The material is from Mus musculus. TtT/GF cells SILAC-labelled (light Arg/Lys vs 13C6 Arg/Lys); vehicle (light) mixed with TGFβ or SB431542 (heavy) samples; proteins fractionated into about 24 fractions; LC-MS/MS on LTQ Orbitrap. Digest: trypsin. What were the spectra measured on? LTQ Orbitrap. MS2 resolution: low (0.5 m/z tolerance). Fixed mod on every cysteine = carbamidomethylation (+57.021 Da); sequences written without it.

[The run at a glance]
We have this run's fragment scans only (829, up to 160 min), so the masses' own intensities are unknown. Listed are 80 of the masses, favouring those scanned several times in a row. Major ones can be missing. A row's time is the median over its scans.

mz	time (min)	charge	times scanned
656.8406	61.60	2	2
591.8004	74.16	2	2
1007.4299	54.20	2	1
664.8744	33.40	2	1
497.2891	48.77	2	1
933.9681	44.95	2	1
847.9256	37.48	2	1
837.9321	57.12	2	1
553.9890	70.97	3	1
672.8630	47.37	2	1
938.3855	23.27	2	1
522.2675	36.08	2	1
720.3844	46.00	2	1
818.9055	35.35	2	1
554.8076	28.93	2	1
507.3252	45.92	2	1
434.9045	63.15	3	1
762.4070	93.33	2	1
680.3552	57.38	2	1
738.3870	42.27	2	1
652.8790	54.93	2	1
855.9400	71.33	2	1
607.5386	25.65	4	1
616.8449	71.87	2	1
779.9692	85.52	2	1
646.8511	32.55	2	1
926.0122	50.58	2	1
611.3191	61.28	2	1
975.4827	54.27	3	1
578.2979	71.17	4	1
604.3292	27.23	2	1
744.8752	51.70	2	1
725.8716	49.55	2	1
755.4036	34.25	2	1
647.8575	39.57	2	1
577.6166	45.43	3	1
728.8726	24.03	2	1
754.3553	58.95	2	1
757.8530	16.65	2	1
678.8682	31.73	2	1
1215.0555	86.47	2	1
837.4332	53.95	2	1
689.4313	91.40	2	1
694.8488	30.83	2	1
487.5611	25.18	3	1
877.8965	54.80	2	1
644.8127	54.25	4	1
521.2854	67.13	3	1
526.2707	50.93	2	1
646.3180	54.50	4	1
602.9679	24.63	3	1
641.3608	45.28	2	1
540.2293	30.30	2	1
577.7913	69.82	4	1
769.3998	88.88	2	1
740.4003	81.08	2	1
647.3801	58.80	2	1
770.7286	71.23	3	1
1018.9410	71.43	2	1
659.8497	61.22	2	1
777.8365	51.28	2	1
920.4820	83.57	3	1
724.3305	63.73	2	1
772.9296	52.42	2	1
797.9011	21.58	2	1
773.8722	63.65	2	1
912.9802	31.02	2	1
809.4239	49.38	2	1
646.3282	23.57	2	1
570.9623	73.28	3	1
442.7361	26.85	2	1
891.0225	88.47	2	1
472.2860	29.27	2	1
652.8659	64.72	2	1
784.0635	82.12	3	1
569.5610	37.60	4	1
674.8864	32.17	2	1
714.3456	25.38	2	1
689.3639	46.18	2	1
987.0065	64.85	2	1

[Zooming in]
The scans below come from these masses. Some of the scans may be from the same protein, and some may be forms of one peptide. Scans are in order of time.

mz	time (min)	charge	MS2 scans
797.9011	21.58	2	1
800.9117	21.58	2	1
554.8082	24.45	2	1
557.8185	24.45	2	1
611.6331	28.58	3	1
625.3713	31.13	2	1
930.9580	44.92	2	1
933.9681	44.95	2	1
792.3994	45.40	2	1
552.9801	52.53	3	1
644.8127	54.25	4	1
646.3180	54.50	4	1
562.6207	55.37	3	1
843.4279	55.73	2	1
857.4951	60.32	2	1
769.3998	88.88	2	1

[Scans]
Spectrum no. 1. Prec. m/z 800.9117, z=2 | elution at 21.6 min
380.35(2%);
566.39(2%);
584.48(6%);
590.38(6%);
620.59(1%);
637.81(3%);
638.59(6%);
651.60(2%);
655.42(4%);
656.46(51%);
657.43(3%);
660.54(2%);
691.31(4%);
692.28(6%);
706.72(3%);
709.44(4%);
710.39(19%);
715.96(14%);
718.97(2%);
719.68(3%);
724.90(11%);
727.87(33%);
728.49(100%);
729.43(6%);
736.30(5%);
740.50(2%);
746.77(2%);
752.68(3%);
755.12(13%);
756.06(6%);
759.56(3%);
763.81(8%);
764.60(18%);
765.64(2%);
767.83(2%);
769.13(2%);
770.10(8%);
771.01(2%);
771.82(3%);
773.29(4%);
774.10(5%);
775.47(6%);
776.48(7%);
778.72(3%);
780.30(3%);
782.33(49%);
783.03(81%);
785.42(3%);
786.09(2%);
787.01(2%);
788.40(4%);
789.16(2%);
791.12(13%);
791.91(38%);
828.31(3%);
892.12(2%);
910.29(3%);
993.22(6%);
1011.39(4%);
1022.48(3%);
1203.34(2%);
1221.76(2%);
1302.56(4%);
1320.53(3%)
Fragment ions:
y3	380.35
y5	590.38
y6	691.31
y9	1022.48
b7	773.29
b8	910.29
b9	1011.39
b11	1221.76
b12	1320.53
b13^2	724.90
b7-H2O	755.12
b12-H2O	1302.56
b13-H2O^2	715.96
parent-H2O^2	791.91
b7-H2O 13C	756.06
Putative IDs:
- EGTYQGHHTPIVQK(+6) - 99%
Protein: Cytochrome c oxidase subunit 3 (mt-Co3, P00416)

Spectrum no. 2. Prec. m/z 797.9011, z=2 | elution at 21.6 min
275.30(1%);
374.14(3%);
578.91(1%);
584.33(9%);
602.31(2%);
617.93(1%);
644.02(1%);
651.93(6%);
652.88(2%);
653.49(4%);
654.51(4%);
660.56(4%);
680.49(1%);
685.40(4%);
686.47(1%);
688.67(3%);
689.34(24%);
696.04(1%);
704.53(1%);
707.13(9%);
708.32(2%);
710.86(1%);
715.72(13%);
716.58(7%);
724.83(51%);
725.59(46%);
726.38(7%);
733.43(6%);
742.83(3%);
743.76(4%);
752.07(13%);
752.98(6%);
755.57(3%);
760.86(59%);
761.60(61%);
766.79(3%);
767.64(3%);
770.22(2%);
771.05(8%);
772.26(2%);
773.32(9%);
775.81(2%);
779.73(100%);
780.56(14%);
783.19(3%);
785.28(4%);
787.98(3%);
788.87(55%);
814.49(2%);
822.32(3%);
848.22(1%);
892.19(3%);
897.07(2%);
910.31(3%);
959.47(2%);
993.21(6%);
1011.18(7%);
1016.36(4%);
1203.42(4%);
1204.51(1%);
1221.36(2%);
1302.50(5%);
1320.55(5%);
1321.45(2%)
Relative to scan 1, the neutral mass is about 6.02 Da lighter. Shared peaks include that scan's b7, b8, b12 and b13^2. Shifted by that mass: that scan's y3 to 374.14, y5 to 584.33, y6 to 685.40.
Fragment ions:
y3	374.14
y5	584.33
y6	685.40
y8	959.47
y13^2	733.43
b7	773.32
b8	910.31
b12	1320.55
b13^2	724.83
b11-H2O	1203.42
b12-H2O	1302.50
b13-H2O^2	715.72
parent-H2O^2	788.87
y6 13C	686.47
b12 13C	1321.45
Putative IDs:
- EGTYQGHHTPIVQK - 99%
Protein: Cytochrome c oxidase subunit 3 (mt-Co3, P00416)

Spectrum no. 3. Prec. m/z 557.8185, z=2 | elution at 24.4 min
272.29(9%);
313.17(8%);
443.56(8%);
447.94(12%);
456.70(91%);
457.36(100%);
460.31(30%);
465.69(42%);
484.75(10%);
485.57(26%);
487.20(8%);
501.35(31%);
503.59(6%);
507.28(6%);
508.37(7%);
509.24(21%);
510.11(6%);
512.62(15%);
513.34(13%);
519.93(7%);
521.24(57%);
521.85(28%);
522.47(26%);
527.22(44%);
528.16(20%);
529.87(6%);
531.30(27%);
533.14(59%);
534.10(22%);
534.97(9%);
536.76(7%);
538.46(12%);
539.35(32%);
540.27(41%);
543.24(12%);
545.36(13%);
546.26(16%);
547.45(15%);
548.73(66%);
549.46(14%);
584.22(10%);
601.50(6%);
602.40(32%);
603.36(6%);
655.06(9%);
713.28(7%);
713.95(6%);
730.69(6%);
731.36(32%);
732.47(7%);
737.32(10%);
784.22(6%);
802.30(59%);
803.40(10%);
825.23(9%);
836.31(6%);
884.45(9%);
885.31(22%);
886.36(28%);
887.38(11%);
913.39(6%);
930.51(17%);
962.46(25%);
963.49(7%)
Fragment ions:
y4	460.31
y5	531.30
y6	602.40
y7	731.36
y8	802.30
y9	930.51
y9^2	465.69
y10^2	501.35
b3	313.17
b6	584.22
b10	962.46
y7-H2O	713.28
y9-NH3	913.39
b5 or y5-H2O	513.34
parent-H2O^2	548.73
y6 13C	603.36
y7 13C	732.47
y8 13C	803.40
b10 13C	963.49
Putative IDs:
- LAQAEAAGLHK(+6) - 99%
Protein: DNA topoisomerase 2-beta (Top2b, Q64511)

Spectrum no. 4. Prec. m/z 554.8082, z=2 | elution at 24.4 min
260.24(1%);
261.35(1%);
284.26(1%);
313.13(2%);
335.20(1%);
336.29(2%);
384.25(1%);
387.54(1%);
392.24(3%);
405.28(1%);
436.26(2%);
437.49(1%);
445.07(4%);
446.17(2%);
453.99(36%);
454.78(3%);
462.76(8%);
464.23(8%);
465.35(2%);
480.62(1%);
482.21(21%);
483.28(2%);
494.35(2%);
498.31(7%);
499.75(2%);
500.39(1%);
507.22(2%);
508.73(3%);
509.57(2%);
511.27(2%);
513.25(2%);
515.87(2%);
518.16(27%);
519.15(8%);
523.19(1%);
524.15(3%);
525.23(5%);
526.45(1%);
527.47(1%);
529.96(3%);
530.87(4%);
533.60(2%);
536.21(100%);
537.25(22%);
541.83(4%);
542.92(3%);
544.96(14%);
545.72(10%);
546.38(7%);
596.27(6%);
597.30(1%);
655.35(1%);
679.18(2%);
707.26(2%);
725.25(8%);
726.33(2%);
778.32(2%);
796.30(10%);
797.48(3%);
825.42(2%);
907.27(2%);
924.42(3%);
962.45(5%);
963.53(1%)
Relative to scan 3, this peptide measures about 6.02 Da lighter. Shared peaks include scan 3's b10. Shifted by that mass: that scan's y5 to 525.23, y6 to 596.27, y7 to 725.25, y8 to 796.30, y9 to 924.42.
Fragment ions:
y5	525.23
y6	596.27
y7	725.25
y8	796.30
y9	924.42
y9^2	462.76
y10^2	498.31
b9	825.42
b10	962.45
b10^2	482.21
y4-H2O	436.26
y7-H2O	707.26
y9-H2O^2 or y4	453.99
y6 13C	597.30
y7 13C	726.33
b10 13C	963.53
Putative IDs:
- LAQAEAAGLHK - 99%
Protein: DNA topoisomerase 2-beta (Top2b, Q64511)

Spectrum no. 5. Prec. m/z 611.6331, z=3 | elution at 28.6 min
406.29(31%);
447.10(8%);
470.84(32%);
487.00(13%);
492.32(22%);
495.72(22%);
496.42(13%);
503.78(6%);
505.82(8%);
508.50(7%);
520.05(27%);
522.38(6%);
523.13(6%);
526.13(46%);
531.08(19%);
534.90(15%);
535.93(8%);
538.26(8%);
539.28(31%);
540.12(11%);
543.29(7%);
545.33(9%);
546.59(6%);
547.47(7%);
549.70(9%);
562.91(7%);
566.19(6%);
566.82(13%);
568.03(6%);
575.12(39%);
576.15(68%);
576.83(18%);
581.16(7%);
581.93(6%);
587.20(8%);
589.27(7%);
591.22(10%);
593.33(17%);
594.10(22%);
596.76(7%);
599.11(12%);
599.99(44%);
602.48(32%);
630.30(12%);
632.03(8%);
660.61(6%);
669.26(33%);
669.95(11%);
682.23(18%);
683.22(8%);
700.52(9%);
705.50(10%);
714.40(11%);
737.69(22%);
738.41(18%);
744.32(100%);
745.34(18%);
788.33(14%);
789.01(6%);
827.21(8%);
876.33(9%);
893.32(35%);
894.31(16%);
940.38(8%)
Fragment ions:
y3	406.29
y4	543.29
y5	630.30
y6	744.32
y8	940.38
y8^2	470.84
y10^2	576.15
y12^2	669.26
y13^2	737.69
y14^2	788.33
y14^3	526.13
b6	682.23
b8	893.32
b8^2	447.10
b9^2	495.72
b10^2	545.33
b11^2	602.48
b13^2	714.40
b15^2	827.21
b6 13C	683.22
y6 13C	745.34
b8 13C	894.31
Putative IDs:
- WATHGEPNPVNSHPQR(+6) - 99%
Protein: Glutamine--fructose-6-phosphate aminotransferase [isomerizing] 1 (Gfpt1, P47856)

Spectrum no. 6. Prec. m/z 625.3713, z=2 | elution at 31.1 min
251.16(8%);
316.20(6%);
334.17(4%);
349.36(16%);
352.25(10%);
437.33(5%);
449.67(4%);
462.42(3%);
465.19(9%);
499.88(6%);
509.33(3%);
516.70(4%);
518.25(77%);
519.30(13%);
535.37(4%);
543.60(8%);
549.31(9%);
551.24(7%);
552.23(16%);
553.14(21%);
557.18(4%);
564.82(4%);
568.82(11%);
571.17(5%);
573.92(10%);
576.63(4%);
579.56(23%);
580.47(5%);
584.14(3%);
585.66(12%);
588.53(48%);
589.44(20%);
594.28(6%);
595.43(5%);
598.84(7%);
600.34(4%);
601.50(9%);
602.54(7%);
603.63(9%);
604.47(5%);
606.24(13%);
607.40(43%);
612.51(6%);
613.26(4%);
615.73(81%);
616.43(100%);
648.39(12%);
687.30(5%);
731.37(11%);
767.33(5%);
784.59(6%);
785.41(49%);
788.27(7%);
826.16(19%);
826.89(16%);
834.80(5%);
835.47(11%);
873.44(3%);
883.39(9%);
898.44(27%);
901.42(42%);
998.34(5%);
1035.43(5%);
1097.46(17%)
Fragment ions:
y3	349.36
y4	462.42
y5	519.30
y6	648.39
y7	785.41
y8	898.44
y9^2	518.25
y10^2	568.82
b3	352.25
b4	465.19
b6	731.37
b7	788.27
b8	901.42
b10	1097.46
b10^2	549.31
y7-H2O	767.33
b3-H2O	334.17
b8-H2O	883.39
a4	437.33
a8	873.44
parent-H2O^2	616.43
Putative IDs:
- LTHLHEGLPVK(+6) - 99%
Protein: Procollagen-lysine,2-oxoglutarate 5-dioxygenase 2 (Plod2, Q9R0B9)

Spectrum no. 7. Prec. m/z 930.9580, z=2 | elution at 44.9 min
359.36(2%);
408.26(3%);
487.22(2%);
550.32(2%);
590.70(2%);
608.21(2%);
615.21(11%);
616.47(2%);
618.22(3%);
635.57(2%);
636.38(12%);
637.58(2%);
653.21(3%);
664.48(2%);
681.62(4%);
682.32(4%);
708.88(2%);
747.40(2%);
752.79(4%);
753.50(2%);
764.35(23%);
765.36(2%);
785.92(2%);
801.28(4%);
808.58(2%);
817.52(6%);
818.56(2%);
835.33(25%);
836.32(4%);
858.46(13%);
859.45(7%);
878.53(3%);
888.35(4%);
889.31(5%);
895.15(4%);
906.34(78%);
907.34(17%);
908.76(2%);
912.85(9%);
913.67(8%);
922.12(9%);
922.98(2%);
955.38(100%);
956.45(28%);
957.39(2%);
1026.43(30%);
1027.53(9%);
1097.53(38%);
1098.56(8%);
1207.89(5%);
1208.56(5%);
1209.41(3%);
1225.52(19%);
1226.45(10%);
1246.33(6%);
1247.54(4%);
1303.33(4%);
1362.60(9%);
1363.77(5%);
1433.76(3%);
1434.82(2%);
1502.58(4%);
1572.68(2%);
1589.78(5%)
Fragment ions:
y4	487.22
y6	615.21
y7	801.28
y8	858.46
y9	955.38
y10	1026.43
y11	1097.53
y12	1225.52
y13	1362.60
y14	1433.76
y15^2	752.79
b7	636.38
b8	764.35
b9	835.33
b10	906.34
b16	1502.58
b17	1589.78
y12-NH3	1208.56
b7-H2O	618.22
b8-NH3	747.40
b10-H2O	888.35
b10-NH3	889.31
b17-NH3	1572.68
a7	608.21
parent-H2O^2	922.12
b7 13C	637.58
b8 13C	765.36
b9 13C	836.32
y8 13C	859.45
b10 13C	907.34
y9 13C	956.45
y10 13C	1027.53
y11 13C	1098.56
y12-NH3 13C	1209.41
y12 13C	1226.45
y13 13C	1363.77
y14 13C	1434.82
Putative IDs:
- GAVEAAHQAAPGWGAQSPR - 99%
Protein: Aldehyde dehydrogenase family 16 member A1 (Aldh16a1, Q571I9)

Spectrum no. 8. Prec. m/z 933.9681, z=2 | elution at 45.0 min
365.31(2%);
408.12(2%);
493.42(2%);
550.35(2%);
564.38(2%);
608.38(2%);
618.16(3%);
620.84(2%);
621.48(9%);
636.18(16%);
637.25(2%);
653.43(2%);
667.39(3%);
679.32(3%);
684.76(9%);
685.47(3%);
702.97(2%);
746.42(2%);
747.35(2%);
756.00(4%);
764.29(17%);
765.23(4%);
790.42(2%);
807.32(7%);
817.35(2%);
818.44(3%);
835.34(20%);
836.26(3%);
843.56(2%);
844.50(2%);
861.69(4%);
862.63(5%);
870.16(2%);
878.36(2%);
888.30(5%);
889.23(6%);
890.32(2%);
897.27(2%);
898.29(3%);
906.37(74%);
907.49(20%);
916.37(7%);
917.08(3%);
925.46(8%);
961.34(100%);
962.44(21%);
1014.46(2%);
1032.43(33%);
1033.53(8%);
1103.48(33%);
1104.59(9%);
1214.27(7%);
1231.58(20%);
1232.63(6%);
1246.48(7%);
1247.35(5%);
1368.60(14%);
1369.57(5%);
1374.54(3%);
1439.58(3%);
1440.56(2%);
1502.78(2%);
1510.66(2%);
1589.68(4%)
Compared with scan 7, this peptide measures about 6.02 Da heavier. Shared peaks include scan 7's b7, b8, b9, b10, b16 and b17. Moved by the same mass: that scan's y7 to 807.32, y9 to 961.34, y10 to 1032.43, y11 to 1103.48, y12 to 1231.58.
Fragment ions:
y7	807.32
y9	961.34
y10	1032.43
y11	1103.48
y12	1231.58
y13	1368.60
y13^2	684.76
y14	1439.58
y15^2	756.00
b7	636.18
b8	764.29
b9	835.34
b10	906.37
b13	1246.48
b15	1374.54
b16	1502.78
b17	1589.68
y10-H2O	1014.46
b7-H2O	618.16
b8-H2O	746.42
b8-NH3	747.35
b9-H2O	817.35
b9-NH3	818.44
b10-H2O	888.30
a7	608.38
b7 13C	637.25
b8 13C	765.23
b9 13C	836.26
b10 13C	907.49
y9 13C	962.44
y10 13C	1033.53
y11 13C	1104.59
y12 13C	1232.63
b13 13C	1247.35
y13 13C	1369.57
y14 13C	1440.56
Putative IDs:
- GAVEAAHQAAPGWGAQSPR(+6) - 99%
Protein: Aldehyde dehydrogenase family 16 member A1 (Aldh16a1, Q571I9)

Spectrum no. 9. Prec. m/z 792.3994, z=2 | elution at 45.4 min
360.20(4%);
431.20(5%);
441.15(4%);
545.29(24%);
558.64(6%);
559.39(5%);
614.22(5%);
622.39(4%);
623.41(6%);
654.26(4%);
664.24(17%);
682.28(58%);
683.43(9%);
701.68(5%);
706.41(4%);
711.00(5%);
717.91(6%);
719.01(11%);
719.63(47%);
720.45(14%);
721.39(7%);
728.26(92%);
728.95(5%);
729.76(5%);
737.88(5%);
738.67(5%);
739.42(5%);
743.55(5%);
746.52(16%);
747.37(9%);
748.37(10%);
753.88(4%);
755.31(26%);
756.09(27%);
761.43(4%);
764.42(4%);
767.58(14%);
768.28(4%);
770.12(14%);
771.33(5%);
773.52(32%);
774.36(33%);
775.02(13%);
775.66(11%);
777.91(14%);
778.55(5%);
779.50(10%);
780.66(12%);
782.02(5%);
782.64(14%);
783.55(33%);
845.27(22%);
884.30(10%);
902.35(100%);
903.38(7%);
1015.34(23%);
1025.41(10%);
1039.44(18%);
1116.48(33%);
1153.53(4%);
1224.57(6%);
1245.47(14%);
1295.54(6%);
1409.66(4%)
Fragment ions:
y3	360.20
y4	431.20
y5	545.29
y7	845.27
y8	902.35
y9	1015.34
y10	1116.48
y10^2	558.64
y11	1245.47
y11^2	623.41
y13^2	728.26
b8	739.42
b10	1039.44
b11	1153.53
b12	1224.57
b13	1295.54
b14	1409.66
y11-H2O^2	614.22
a7	654.26
b7-H2O or y6-H2O	664.24
y6 or b7	682.28
b9-H2O or y8-H2O	884.30
parent-H2O^2	783.55
y8 13C	903.38
Putative IDs:
- GAPIETLGYHNAANR - 99%
Protein: Regulation of nuclear pre-mRNA domain-containing protein 2 (Rprd2, Q6NXI6)

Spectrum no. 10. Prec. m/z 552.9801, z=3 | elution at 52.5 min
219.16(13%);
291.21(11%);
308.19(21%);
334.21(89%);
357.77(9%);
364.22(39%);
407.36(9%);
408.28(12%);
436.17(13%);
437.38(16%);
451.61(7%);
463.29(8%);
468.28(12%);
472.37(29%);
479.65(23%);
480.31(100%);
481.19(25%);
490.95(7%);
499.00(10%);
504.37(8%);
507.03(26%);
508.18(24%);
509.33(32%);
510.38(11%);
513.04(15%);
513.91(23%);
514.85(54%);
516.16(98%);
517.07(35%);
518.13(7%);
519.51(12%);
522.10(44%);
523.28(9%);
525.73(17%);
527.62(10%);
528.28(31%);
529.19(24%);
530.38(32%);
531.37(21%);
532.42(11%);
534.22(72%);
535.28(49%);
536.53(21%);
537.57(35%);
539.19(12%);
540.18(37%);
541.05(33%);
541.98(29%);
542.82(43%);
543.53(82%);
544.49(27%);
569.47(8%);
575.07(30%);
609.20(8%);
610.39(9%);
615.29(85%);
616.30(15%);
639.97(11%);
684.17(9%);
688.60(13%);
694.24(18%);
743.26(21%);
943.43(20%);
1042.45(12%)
Fragment ions:
y5	615.29
y7^2	407.36
y13^2	743.26
y14^3	514.85
b9	943.43
b9^2	472.37
b10	1042.45
b10^2	522.10
b5 or y9-H2O^2	504.37
y5 13C	616.30
Putative IDs:
- DGPPHQVLVVPLHSR(+6) - 70%
Protein: Pre-rRNA-processing protein TSR1 homolog (Tsr1, Q5SWD9), if the peptide is right

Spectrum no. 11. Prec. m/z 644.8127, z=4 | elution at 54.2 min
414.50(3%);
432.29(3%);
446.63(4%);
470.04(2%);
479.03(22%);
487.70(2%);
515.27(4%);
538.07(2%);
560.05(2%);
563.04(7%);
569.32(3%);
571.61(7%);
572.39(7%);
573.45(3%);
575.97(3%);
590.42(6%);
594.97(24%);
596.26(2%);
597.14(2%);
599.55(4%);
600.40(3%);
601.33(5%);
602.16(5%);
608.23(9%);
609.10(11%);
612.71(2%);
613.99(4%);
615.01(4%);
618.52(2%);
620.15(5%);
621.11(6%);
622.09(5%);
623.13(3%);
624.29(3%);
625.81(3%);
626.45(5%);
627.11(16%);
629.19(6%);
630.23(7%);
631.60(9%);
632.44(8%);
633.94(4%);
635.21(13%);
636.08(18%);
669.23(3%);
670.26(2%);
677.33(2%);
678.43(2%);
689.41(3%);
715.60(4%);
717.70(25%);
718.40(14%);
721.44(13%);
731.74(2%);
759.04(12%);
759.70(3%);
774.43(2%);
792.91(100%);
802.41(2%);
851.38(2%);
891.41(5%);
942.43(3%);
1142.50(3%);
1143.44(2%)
Fragment ions:
y3	432.29
y4	569.32
y15^2	891.41
y15^3	594.97
y18^3	721.44
y19^3	759.04
y20^3	792.91
b10	1142.50
b16^3	608.23
y12^3 or b13^3	479.03
b13^2 or y12^2	717.70
Putative IDs:
- TVTIENHPHLPPPPMCSVHPCR - 99%
Protein: Ubiquitin-like-conjugating enzyme ATG3 (Atg3, Q9CPX6)

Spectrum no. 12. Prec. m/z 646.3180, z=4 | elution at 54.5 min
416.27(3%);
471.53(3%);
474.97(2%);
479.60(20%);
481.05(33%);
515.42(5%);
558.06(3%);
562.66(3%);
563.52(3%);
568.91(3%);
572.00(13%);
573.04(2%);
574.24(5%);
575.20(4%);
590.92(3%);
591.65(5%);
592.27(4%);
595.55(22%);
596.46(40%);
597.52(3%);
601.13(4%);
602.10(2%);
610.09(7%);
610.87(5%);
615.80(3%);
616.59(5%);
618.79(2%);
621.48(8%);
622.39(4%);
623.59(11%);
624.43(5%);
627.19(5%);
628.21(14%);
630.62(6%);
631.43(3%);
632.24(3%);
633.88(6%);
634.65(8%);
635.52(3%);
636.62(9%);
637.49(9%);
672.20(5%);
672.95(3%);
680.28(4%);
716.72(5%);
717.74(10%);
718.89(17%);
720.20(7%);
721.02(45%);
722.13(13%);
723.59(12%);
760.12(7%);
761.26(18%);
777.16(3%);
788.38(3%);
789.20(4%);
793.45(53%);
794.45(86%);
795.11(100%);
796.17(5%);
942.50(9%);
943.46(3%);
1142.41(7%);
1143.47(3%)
Fragment ions:
y6	761.26
y10^2	623.59
y11^2	672.20
y12^2	721.02
y12^3	481.05
y15^3	596.46
y18^3	723.59
b7	795.11
b10	1142.41
b10^2	572.00
b7 13C	796.17
b10 13C	1143.47
Putative IDs:
- TVTIENHPHLPPPPMCSVHPCR(+6) - 99%
Protein: Ubiquitin-like-conjugating enzyme ATG3 (Atg3, Q9CPX6)

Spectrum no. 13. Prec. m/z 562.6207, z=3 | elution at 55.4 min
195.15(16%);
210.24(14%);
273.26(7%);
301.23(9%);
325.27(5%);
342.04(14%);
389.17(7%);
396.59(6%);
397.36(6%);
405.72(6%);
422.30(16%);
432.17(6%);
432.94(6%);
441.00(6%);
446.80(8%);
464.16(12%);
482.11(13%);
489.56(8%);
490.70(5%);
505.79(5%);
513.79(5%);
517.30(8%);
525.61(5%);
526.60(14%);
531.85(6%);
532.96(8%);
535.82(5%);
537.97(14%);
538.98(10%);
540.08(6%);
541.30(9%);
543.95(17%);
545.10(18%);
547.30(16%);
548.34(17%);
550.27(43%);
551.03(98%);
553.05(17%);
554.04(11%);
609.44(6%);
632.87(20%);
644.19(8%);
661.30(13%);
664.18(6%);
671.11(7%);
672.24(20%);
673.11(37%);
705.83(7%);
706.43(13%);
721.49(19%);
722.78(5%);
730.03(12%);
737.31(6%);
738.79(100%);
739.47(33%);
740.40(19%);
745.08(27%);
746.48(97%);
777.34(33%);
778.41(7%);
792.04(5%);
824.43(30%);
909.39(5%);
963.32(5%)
Fragment ions:
y2	210.24
y3	325.27
y4	422.30
y6	706.43
y7	777.34
y13^2	673.11
y14^2	746.48
y15^3	543.95
b2	195.15
b6	609.44
b8^2	405.72
b9	909.39
b12^2	632.87
b14^2	738.79
y5-H2O	541.30
b14-H2O^2	730.03
y7 13C	778.41
Putative IDs:
- GHFGPINSVAFHPDGK(+6) - 99%
Protein: Eukaryotic translation initiation factor 3 subunit I (Eif3i, Q9QZD9)

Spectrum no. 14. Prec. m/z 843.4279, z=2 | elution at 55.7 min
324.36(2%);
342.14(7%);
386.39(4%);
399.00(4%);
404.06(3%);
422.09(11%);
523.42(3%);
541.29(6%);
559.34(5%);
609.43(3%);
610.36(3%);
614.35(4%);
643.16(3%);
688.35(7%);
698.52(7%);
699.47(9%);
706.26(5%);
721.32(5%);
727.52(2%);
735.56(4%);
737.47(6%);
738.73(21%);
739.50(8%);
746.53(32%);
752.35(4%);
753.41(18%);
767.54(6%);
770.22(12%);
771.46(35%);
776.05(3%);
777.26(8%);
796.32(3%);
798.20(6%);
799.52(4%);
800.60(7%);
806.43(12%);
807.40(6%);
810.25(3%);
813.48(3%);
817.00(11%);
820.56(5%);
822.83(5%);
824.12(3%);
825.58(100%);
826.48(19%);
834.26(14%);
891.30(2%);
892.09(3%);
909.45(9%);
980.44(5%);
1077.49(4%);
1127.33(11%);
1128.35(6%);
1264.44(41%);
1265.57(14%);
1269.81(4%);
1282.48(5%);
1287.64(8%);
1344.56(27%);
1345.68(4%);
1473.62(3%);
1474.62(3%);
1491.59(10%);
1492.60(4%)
Same neutral mass as scan 13, in a different charge state and at about the same time. Shared peaks include that scan's b9, b14^2, y4, y7 and y14^2.
Fragment ions:
y4	422.09
y5	559.34
y7	777.26
y10	1077.49
y12	1287.64
y13	1344.56
y14	1491.59
y14^2	746.53
b3	342.14
b4	399.00
b8	810.25
b9	909.45
b10	980.44
b11	1127.33
b12	1264.44
b14^2	738.73
y4-H2O	404.06
y5-H2O	541.29
y6-H2O	688.35
y14-H2O	1473.62
b9-H2O	891.30
parent-H2O^2	834.26
b11 13C	1128.35
b12 13C	1265.57
y13 13C	1345.68
y14 13C	1492.60
Putative IDs:
- GHFGPINSVAFHPDGK(+6) - 99%
Protein: Eukaryotic translation initiation factor 3 subunit I (Eif3i, Q9QZD9)

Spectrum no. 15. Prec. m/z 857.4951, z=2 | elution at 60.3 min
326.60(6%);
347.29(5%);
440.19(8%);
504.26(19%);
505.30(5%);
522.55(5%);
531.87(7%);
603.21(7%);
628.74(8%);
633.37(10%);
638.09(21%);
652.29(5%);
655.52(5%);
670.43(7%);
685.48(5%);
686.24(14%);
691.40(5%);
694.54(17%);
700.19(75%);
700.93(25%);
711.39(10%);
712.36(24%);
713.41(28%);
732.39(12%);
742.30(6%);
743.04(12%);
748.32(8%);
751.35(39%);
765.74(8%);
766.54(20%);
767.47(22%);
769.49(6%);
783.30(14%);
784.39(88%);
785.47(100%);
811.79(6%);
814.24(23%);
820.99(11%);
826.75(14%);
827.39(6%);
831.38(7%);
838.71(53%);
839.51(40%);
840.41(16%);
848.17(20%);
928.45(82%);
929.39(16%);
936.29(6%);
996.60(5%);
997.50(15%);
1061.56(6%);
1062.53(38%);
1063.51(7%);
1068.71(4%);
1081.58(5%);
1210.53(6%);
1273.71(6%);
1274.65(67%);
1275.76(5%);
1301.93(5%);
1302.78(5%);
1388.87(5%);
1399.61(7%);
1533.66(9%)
Fragment ions:
y3	504.26
y4	633.37
y5	732.39
y6	831.38
y7	928.45
y8	1062.53
y8^2	531.87
y10	1274.65
y10^2	638.09
y11	1388.87
y12^2	751.35
b4	440.19
b6	652.29
b10	1081.58
b11	1210.53
b13	1533.66
b13^2	767.47
y6-NH3	814.24
b7-NH3	769.49
y3 13C	505.30
y7 13C	929.39
y10 13C	1275.76
Putative IDs:
- IVLNPDK(+6)PVVEWHR(+6) - 99%
Protein: ADP-dependent glucokinase (Adpgk, Q8VDL4)

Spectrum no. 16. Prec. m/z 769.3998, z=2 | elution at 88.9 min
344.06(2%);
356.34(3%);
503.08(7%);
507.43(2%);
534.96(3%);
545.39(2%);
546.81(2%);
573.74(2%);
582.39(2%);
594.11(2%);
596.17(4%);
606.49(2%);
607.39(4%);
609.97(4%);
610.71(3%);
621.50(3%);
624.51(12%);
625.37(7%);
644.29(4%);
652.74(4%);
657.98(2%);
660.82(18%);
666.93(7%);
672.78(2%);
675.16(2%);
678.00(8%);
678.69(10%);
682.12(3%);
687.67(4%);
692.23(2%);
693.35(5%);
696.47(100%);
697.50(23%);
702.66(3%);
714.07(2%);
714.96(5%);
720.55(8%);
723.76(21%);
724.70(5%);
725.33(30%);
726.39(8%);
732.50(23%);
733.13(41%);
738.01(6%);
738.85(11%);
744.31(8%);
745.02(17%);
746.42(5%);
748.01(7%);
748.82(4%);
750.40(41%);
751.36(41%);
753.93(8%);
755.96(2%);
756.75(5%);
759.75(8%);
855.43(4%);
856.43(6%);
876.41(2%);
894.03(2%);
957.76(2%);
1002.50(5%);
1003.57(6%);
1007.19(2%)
Fragment ions:
y6	644.29
y8	856.43
y9	1003.57
b8-H2O	876.41
Putative IDs:
- GFLGCFPDIIGAHK(+6) - 75%
Protein: Sorting nexin-9 (Snx9, Q91VH2), if the peptide is right

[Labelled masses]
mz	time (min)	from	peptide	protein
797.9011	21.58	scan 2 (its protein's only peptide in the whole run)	EGTYQGHHTPIVQK	mt-Co3 (rests on one peptide)
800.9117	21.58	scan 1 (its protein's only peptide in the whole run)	EGTYQGHHTPIVQK(+6)	mt-Co3 (rests on one peptide)
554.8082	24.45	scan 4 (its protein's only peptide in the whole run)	LAQAEAAGLHK	Top2b (rests on one peptide)
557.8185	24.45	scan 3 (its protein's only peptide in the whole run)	LAQAEAAGLHK(+6)	Top2b (rests on one peptide)
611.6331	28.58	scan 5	WATHGEPNPVNSHPQR(+6)	Gfpt1
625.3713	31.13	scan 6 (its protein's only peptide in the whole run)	LTHLHEGLPVK(+6)	Plod2 (rests on one peptide)
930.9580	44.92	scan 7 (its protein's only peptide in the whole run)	GAVEAAHQAAPGWGAQSPR	Aldh16a1 (rests on one peptide)
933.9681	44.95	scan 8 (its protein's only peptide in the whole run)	GAVEAAHQAAPGWGAQSPR(+6)	Aldh16a1 (rests on one peptide)
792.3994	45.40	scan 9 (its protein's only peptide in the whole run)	GAPIETLGYHNAANR	Rprd2 (rests on one peptide)
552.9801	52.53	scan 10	DGPPHQVLVVPLHSR(+6) (uncertain)	Tsr1, if the peptide is right
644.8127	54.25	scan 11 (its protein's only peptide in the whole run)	TVTIENHPHLPPPPMCSVHPCR	Atg3 (rests on one peptide)
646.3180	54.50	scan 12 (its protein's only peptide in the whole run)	TVTIENHPHLPPPPMCSVHPCR(+6)	Atg3 (rests on one peptide)
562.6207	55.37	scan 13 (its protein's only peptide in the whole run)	GHFGPINSVAFHPDGK(+6)	Eif3i (rests on one peptide)
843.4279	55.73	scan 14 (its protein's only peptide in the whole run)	GHFGPINSVAFHPDGK(+6)	Eif3i (rests on one peptide)
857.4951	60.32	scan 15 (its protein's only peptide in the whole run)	IVLNPDK(+6)PVVEWHR(+6)	Adpgk (rests on one peptide)
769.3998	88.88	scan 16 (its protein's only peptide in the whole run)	GFLGCFPDIIGAHK(+6) (uncertain)	Snx9, if the peptide is right (rests on one peptide)